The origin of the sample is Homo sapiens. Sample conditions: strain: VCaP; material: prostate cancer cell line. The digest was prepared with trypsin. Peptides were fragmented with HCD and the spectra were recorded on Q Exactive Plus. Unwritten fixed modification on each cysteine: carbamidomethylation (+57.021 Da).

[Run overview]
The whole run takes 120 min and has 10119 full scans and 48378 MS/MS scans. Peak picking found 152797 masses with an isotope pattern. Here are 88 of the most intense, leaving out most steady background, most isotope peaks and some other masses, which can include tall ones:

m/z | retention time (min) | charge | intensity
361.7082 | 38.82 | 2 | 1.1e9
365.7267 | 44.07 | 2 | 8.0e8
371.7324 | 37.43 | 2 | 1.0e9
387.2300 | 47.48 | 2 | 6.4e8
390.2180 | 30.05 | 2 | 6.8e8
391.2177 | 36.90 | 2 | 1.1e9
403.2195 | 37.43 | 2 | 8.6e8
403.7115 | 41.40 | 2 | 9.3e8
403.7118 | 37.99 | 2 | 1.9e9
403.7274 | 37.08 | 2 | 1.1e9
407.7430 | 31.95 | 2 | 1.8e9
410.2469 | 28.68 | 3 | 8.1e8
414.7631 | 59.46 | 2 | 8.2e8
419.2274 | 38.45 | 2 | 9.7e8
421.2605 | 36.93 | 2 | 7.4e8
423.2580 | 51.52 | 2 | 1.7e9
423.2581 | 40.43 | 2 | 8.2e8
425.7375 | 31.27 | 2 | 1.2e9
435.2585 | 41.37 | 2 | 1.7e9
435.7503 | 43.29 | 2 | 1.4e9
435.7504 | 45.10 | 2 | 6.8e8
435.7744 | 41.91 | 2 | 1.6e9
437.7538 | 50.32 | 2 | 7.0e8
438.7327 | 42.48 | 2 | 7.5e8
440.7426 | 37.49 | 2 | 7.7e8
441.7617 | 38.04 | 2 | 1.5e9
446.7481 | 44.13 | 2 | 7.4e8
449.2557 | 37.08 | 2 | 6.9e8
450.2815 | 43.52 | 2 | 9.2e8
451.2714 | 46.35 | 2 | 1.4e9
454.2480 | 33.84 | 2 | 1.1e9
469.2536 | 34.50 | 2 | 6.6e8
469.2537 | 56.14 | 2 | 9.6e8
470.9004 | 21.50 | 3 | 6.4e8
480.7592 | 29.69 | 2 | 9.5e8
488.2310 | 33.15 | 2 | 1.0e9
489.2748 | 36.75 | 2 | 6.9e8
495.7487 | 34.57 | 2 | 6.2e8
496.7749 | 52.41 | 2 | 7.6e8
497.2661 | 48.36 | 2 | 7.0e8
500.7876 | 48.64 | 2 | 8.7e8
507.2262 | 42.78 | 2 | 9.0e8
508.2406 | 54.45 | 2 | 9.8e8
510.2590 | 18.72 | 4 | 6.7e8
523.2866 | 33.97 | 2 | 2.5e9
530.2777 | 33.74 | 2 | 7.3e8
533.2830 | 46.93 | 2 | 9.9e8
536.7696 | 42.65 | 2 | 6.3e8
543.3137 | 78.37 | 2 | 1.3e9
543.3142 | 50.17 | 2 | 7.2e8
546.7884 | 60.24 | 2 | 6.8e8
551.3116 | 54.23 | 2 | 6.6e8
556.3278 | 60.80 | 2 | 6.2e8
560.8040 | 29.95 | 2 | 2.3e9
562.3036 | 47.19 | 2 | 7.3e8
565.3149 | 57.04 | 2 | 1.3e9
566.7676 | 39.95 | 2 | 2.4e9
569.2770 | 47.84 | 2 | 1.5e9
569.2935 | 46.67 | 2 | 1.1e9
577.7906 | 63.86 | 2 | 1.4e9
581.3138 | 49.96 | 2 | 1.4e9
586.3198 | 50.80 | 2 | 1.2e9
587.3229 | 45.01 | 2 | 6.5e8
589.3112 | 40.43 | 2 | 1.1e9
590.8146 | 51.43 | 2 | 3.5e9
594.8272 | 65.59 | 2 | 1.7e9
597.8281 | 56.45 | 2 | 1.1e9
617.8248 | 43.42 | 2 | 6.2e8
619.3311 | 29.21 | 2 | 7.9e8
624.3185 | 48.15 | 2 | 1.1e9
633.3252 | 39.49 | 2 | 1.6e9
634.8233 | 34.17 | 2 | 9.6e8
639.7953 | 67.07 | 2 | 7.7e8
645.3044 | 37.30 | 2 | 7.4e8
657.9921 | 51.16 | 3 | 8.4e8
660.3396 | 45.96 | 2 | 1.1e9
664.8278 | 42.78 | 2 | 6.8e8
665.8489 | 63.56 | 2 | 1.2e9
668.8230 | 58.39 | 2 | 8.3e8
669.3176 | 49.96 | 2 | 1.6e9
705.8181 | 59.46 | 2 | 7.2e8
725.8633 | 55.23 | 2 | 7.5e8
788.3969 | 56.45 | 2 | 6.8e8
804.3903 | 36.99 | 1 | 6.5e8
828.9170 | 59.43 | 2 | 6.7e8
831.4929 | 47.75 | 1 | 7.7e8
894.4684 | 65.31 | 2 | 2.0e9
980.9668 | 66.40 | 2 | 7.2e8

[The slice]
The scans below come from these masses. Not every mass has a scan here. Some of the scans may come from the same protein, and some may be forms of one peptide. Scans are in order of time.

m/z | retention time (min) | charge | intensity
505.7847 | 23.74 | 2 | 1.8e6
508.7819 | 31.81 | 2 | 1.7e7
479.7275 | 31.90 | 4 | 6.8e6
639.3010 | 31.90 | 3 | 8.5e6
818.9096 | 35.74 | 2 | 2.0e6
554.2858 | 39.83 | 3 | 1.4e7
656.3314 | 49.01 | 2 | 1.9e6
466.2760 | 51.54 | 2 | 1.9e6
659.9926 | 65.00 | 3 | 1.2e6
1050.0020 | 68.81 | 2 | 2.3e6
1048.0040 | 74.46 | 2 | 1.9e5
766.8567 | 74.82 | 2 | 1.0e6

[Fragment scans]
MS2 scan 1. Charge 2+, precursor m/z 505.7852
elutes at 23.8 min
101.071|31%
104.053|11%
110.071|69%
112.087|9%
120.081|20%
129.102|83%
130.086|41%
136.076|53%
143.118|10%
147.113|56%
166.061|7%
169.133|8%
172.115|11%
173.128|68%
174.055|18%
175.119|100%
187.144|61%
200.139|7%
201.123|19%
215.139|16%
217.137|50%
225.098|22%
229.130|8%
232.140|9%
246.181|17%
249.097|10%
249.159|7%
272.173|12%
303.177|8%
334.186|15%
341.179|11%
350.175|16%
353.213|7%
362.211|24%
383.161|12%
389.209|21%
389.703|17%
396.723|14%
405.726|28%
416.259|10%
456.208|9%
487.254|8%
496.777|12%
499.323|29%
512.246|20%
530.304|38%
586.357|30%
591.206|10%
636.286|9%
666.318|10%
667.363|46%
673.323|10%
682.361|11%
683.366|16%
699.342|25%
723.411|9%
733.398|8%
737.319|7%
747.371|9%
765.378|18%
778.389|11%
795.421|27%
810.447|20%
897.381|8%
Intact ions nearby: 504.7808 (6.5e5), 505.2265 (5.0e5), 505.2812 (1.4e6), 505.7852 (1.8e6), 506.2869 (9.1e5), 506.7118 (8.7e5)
Assigned peaks:
147.113 y1
246.181 y2
499.323 y5
586.357 y6
723.411 y7
362.211 y7++
810.447 y8
405.726 y8++
201.123 b2
512.246 b5
666.318 b7
129.102 y1-H2O
130.086 y1-NH3
396.723 y8-H2O++
747.371 b8-H2O
173.128 a2
496.777 parent-H2O++
341.179 internal SPGV
110.071 imm H
Rank 1: SLSHSPGVVK
Assignment confidence: 0.99
Lower-ranked matches: none
Protein: Protein phosphatase Slingshot homolog 2 (SSH2, Q76I76)

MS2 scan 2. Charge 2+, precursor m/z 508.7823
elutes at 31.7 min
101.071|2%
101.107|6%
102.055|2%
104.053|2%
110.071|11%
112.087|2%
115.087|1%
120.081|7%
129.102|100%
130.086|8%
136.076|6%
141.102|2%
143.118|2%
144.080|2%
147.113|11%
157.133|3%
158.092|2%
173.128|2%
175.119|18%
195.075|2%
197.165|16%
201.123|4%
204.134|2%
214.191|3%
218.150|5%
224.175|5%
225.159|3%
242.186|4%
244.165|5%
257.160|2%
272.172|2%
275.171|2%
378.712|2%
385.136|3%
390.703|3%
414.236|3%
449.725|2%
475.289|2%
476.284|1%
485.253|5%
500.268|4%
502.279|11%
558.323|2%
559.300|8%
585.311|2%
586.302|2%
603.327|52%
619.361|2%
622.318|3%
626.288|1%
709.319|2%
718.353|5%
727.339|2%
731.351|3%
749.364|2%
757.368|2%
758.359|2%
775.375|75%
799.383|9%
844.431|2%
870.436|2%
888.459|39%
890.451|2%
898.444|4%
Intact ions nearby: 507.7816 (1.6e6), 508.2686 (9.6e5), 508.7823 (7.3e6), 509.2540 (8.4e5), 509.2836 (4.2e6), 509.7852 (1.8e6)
Assigned peaks:
175.119 y1
502.279 y4
603.327 y5
718.353 y6
775.375 y7
888.459 y8
242.186 b2
414.236 b4
158.092 y1-NH3
257.160 y2-NH3
485.253 y4-NH3
585.311 y5-H2O
586.302 y5-NH3
757.368 y7-H2O
224.175 b2-H2O
225.159 b2-NH3
101.107 a1
214.191 a2
500.268 parent-NH3++
104.053 imm M
112.087 imm R-NH3
Rank 1: KIGDTPMVR
Assignment confidence: 0.99
Lower-ranked matches: none
Protein: Cystathionine beta-synthase (CBS, P35520)

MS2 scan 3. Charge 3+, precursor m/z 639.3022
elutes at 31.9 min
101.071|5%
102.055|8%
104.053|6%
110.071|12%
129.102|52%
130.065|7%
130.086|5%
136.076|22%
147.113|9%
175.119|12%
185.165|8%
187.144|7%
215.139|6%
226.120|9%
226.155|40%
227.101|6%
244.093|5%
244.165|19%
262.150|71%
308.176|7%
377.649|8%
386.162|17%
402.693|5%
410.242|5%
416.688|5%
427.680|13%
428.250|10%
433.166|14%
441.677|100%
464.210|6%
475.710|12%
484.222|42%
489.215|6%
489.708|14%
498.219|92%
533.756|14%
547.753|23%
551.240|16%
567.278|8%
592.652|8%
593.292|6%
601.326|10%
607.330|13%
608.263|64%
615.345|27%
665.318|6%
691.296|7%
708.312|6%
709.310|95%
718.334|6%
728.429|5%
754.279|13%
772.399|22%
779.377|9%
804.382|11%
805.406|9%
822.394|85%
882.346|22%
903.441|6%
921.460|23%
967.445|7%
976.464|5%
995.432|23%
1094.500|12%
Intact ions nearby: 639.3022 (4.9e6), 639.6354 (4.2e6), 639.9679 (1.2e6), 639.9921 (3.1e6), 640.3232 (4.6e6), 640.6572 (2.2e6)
Assigned peaks:
175.119 y1
262.150 y2
464.210 y4
551.240 y5
608.263 y6
709.310 y7
822.394 y8
921.460 y9
377.649 b6++
882.346 b7
441.677 b7++
995.432 b8
498.219 b8++
1094.500 b9
547.753 b9++
691.296 y7-H2O
804.382 y8-H2O
402.693 y8-H2O++
433.166 b7-NH3++
489.215 b8-H2O++
489.708 b8-NH3++
718.334 b13-NH3++
187.144 internal LT-CO
215.139 internal LT
244.093 internal DQ
101.071 imm Q
110.071 imm H
136.076 imm Y
Rank 1: YNHSHDQLVLTGSSDSR
Assignment confidence: 0.99
Lower-ranked matches: none
Protein: EARP and GARP complex-interacting protein 1 (EIPR1, Q53HC9)

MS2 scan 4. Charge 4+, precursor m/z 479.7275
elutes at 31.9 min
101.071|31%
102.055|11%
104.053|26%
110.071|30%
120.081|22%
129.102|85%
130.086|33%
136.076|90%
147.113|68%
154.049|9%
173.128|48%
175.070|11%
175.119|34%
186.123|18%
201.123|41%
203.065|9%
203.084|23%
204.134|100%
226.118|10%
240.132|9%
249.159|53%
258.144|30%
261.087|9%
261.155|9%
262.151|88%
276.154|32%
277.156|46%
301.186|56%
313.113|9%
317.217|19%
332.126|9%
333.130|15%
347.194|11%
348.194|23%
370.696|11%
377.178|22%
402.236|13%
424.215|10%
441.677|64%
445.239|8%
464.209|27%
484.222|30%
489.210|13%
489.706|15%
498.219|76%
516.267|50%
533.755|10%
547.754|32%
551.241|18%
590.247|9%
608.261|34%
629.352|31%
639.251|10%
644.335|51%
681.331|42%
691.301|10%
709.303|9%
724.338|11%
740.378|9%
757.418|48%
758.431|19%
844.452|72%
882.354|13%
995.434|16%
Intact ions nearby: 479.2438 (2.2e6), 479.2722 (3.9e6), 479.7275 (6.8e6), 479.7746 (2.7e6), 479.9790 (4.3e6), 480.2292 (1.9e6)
Same neutral mass as scan 3, in a different charge state and at about the same time. Shared peaks include that scan's b8++, b9++, y1, y2, y4, y5, y6 and y7.
Assigned peaks:
175.119 y1
262.151 y2
377.178 y3
464.209 y4
551.241 y5
608.261 y6
709.303 y7
882.354 b7
441.677 b7++
995.434 b8
498.219 b8++
547.754 b9++
590.247 y6-H2O
691.301 y7-H2O
261.087 b2-NH3
489.210 b8-H2O++
489.706 b8-NH3++
101.071 imm Q
110.071 imm H
136.076 imm Y
Rank 1: YNHSHDQLVLTGSSDSR
Assignment confidence: 0.99
Lower-ranked matches: none
Protein: EARP and GARP complex-interacting protein 1 (EIPR1, Q53HC9)
Looks chimeric with: ISINQTPGK (2+, m/z 479.27): y1 147.113, b2 201.123, y2 204.134, y3 301.186, y4 402.236, y6 644.335, y7 757.418, y8 844.452

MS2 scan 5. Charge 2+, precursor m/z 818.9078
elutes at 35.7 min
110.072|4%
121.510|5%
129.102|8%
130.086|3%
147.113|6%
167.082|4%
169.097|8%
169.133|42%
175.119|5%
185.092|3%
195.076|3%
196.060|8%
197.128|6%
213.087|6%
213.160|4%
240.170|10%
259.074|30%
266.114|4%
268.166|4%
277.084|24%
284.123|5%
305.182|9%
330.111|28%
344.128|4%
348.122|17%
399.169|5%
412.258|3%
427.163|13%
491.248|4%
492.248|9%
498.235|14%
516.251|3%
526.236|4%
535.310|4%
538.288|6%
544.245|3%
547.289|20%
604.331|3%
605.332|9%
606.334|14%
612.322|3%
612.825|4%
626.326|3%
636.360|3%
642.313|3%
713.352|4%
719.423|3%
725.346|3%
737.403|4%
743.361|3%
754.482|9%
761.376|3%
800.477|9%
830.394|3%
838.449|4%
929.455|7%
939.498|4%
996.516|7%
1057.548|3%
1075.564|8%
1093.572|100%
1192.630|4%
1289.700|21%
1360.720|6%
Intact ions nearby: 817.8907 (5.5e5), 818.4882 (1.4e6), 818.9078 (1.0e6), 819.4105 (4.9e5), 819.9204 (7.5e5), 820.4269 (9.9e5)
Assigned peaks:
147.113 y1
535.310 y5
636.360 y6
737.403 y7
838.449 y8
939.498 y9
996.516 y10
1093.572 y11
547.289 y11++
1192.630 y12
1289.700 y13
1360.720 y14
277.084 b2
348.122 b3
544.245 b5
129.102 y1-H2O
130.086 y1-NH3
1075.564 y11-H2O
538.288 y11-H2O++
213.087 b2-CH4SO
259.074 b2-H2O
284.123 b3-CH4SO
330.111 b3-H2O
427.163 b4-H2O
526.236 b5-H2O
516.251 a5
169.097 internal AP
169.133 internal PV-CO
197.128 internal PV
268.166 internal APV
Rank 1: EM(+15.99)APVPGTTTTTTSVK
Assignment confidence: 0.99
Lower-ranked matches: none
Protein: E3 ubiquitin-protein ligase BRE1B (RNF40, O75150)

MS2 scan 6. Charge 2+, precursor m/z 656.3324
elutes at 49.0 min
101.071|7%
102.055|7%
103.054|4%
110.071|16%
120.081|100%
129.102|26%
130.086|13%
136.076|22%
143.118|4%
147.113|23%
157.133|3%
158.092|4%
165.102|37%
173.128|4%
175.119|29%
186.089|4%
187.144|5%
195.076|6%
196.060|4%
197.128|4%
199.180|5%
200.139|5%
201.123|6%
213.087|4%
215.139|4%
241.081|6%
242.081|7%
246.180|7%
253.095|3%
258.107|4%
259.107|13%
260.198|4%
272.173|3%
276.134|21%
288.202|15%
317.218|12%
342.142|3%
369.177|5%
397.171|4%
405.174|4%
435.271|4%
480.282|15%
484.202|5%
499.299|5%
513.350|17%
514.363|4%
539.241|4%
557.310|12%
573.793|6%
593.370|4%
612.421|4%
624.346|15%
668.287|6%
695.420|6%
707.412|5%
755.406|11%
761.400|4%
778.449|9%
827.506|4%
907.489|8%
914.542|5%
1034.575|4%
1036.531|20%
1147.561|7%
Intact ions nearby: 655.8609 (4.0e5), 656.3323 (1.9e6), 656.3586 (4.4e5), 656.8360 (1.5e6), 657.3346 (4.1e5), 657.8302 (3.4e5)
Assigned peaks:
147.113 y1
246.180 y2
317.218 y3
480.282 y4
593.370 y5
707.412 y6
778.449 y7
907.489 y8
1036.531 y9
276.134 b2
405.174 b3
129.102 y1-H2O
130.086 y1-NH3
573.793 y10-H2O++
259.107 b2-NH3
158.092 internal AN-CO
186.089 internal AN
258.107 internal QE
101.071 imm Q
102.055 imm E
120.081 imm F
136.076 imm Y
Rank 1: FQEEANIYAVK
Assignment confidence: 0.99
Lower-ranked matches: none
Protein: Pre-B-cell leukemia transcription factor 2 (PBX2, P40425)

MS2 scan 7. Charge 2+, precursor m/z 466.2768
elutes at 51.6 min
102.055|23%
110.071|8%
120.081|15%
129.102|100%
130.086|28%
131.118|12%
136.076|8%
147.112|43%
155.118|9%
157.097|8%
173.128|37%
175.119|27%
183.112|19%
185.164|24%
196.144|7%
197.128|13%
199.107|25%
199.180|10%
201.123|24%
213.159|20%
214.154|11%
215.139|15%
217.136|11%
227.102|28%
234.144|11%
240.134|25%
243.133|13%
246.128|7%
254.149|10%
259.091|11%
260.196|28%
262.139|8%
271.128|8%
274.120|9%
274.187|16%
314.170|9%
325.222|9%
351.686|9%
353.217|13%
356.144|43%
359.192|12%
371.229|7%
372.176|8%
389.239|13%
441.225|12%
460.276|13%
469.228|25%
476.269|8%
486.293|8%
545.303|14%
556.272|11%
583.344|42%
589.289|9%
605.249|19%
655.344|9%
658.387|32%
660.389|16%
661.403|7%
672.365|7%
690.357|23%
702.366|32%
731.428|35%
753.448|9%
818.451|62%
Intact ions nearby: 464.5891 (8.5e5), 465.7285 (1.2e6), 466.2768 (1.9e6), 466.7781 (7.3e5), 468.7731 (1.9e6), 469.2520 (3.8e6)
Assigned peaks:
147.112 y1
260.196 y2
389.239 y3
460.276 y4
660.389 y6
731.428 y7
201.123 b2
359.192 b4
129.102 y1-H2O
130.086 y1-NH3
371.229 y3-H2O
183.112 b2-H2O
254.149 b3-H2O
173.128 a2
314.170 internal LAE
102.055 imm E
Rank 1: ISASLAELK
Assignment confidence: 0.99
Lower-ranked matches: none
Protein: Alpha-1,6-mannosylglycoprotein 6-beta-N-acetylglucosaminyltransferase A (MGAT5, Q09328)

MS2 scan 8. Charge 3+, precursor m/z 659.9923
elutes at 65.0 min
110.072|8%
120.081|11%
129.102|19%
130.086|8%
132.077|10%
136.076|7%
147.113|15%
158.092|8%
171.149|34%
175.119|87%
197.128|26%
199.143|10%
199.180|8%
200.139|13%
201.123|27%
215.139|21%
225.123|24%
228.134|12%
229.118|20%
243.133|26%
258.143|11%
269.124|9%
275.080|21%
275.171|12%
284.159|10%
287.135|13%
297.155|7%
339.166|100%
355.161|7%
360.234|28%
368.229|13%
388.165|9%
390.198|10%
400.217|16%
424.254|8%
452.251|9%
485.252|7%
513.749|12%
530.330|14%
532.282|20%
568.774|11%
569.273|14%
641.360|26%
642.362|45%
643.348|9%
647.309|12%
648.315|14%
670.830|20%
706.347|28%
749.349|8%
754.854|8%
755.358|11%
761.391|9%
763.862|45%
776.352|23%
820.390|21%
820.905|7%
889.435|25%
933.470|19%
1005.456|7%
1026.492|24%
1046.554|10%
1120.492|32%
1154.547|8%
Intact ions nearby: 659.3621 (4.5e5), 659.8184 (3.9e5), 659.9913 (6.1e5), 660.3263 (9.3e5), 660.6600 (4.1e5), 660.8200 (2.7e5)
Assigned peaks:
175.119 y1
360.234 y3
532.282 y5
647.309 y6
776.352 y7
889.435 y8
1026.492 y9
513.749 y9++
1154.547 y10
670.830 y12++
706.347 y13++
763.862 y14++
225.123 b2
339.166 b3
452.251 b4
158.092 y1-NH3
568.774 y10-H2O++
754.854 y14-H2O++
197.128 a2
424.254 a4
200.139 internal LN-CO
201.123 internal LD-CO
215.139 internal LE-CO
228.134 internal LN
229.118 internal LD
243.133 internal LE
258.143 internal ASV
110.072 imm H
569.273 y10-H2O++ isotope
755.358 y14-H2O++ isotope
Rank 1: (-17.03)-QLNLDASVQHLEDGDGKR
Assignment confidence: 0.99
Lower-ranked matches: none
Protein: tRNA-splicing endonuclease subunit Sen54 (TSEN54, Q7Z6J9)

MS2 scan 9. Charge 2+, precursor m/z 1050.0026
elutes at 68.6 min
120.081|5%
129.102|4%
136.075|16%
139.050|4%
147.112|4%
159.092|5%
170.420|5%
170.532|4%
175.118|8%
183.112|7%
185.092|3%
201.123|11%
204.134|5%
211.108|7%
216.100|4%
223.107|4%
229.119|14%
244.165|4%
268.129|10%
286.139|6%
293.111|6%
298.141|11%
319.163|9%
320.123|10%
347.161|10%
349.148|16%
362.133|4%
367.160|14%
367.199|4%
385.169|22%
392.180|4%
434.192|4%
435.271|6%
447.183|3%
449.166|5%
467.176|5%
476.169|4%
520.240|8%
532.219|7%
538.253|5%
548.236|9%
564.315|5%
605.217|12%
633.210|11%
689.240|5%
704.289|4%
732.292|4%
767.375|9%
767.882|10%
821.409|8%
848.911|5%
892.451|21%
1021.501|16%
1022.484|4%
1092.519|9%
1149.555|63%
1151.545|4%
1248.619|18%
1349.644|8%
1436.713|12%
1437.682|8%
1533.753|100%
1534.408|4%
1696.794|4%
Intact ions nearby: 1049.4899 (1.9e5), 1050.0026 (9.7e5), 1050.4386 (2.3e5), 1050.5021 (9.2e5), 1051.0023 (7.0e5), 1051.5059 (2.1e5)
Assigned peaks:
175.118 y1
435.271 y3
564.315 y4
821.409 y6
892.451 y7
1021.501 y8
1092.519 y9
1149.555 y10
1248.619 y11
1349.644 y12
1436.713 y13
1533.753 y14
767.375 y14++
1696.794 y15
848.911 y15++
229.119 b2
538.253 y9-NH3++
211.108 b2-H2O
298.141 b3-H2O
385.169 b4-H2O
548.236 b5-H2O
201.123 a2
185.092 internal PS
268.129 internal PST-H2O
286.139 internal PST
120.081 imm F
136.075 imm Y
767.882 y14++ isotope
Rank 1: EVSSYPSTVGAEAQEEFLR
Assignment confidence: 0.99
Lower-ranked matches: none
Protein: DNA fragmentation factor subunit beta (DFFB, O76075)

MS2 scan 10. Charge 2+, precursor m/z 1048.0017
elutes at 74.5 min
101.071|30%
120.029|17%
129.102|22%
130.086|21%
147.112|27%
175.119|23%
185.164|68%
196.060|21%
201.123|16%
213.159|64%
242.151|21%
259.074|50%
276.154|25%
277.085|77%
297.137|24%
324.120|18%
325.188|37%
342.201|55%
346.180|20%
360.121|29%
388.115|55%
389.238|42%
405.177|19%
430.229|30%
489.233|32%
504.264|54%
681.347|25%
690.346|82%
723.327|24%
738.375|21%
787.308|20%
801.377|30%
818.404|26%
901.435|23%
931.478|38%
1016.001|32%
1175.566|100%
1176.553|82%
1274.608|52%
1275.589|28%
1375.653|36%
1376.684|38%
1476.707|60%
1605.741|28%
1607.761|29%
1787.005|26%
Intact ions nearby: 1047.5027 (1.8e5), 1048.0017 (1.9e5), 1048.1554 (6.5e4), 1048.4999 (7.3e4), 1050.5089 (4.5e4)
Assigned peaks:
147.112 y1
276.154 y2
389.238 y3
504.264 y4
690.346 y5
818.404 y6
931.478 y7
1175.566 y9
1274.608 y10
1375.653 y11
1476.707 y12
1605.741 y13
213.159 b2
342.201 b3
489.233 b4
129.102 y1-H2O
130.086 y1-NH3
801.377 y6-NH3
901.435 b8-H2O
185.164 a2
201.123 internal TV
242.151 internal LQ
259.074 internal EM(+15.99)-H2O
277.085 internal EM(+15.99)
101.071 imm Q
Rank 1: VLEM(+15.99)ETTVEDLQWDIEK via the M+1 peak
Assignment confidence: 0.99
Lower-ranked matches: none
Protein: E3 ubiquitin-protein ligase BRE1B (RNF40, O75150)

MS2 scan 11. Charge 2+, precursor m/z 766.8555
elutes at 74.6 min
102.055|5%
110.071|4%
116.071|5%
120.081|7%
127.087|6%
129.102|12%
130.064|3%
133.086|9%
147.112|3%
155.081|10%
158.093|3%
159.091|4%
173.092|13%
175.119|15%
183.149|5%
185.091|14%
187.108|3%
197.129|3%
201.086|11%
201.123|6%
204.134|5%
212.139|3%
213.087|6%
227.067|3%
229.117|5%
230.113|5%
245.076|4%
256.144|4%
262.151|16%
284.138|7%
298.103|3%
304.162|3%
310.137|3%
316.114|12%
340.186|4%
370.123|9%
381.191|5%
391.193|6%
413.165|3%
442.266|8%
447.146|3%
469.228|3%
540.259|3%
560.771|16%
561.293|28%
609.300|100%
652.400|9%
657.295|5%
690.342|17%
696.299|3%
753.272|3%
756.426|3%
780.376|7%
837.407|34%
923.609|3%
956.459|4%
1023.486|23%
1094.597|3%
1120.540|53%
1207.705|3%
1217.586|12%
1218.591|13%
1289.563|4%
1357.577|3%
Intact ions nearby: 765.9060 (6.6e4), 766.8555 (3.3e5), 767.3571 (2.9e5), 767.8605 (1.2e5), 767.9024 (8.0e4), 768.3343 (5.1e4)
Assigned peaks:
175.119 y1
262.151 y2
391.193 y3
561.293 y5
690.342 y6
837.407 y7
1023.486 y8
1120.540 y9
560.771 y9++
1217.586 y10
609.300 y10++
201.086 b2
316.114 b3
413.165 b4
696.299 b6
158.093 y1-NH3
298.103 b3-H2O
173.092 a2
185.091 internal DP-CO
213.087 internal DP
227.067 internal ED-H2O
245.076 internal ED
256.144 internal PW-CO
284.138 internal PW
310.137 internal DPP
381.191 internal PPW
102.055 imm E
120.081 imm F
159.091 imm W
1218.591 y10 isotope
Rank 1: AEDPPWFEGLESR
Assignment confidence: 0.99
Lower-ranked matches: none
Protein: DNA fragmentation factor subunit beta (DFFB, O76075)

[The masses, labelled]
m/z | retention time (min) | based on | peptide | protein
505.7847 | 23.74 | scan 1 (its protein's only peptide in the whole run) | SLSHSPGVVK | SSH2 (rests on one peptide)
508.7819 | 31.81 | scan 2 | KIGDTPMVR | CBS
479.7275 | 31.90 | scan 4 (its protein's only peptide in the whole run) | YNHSHDQLVLTGSSDSR | EIPR1 (rests on one peptide)
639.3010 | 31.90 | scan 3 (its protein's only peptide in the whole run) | YNHSHDQLVLTGSSDSR | EIPR1 (rests on one peptide)
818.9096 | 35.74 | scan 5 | EM(+15.99)APVPGTTTTTTSVK | RNF40
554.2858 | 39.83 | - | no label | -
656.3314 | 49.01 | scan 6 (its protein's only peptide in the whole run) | FQEEANIYAVK | PBX2 (rests on one peptide)
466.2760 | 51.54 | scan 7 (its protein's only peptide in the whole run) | ISASLAELK | MGAT5 (rests on one peptide)
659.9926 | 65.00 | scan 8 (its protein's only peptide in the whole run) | (-17.03)-QLNLDASVQHLEDGDGKR | TSEN54 (rests on one peptide)
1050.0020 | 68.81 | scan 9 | EVSSYPSTVGAEAQEEFLR | DFFB
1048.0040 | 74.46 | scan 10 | VLEM(+15.99)ETTVEDLQWDIEK via the M+1 peak | RNF40
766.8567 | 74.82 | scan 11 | AEDPPWFEGLESR | DFFB

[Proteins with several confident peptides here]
- Scans 5 and 10: 2 peptides of E3 ubiquitin-protein ligase BRE1B (RNF40, O75150). These scans cover residues 272-288 and 563-578 of its 1001 residues.
- Scans 9 and 11: 2 peptides of DNA fragmentation factor subunit beta (DFFB, O76075). These scans cover residues 136-148 and 170-188 of its 338 residues.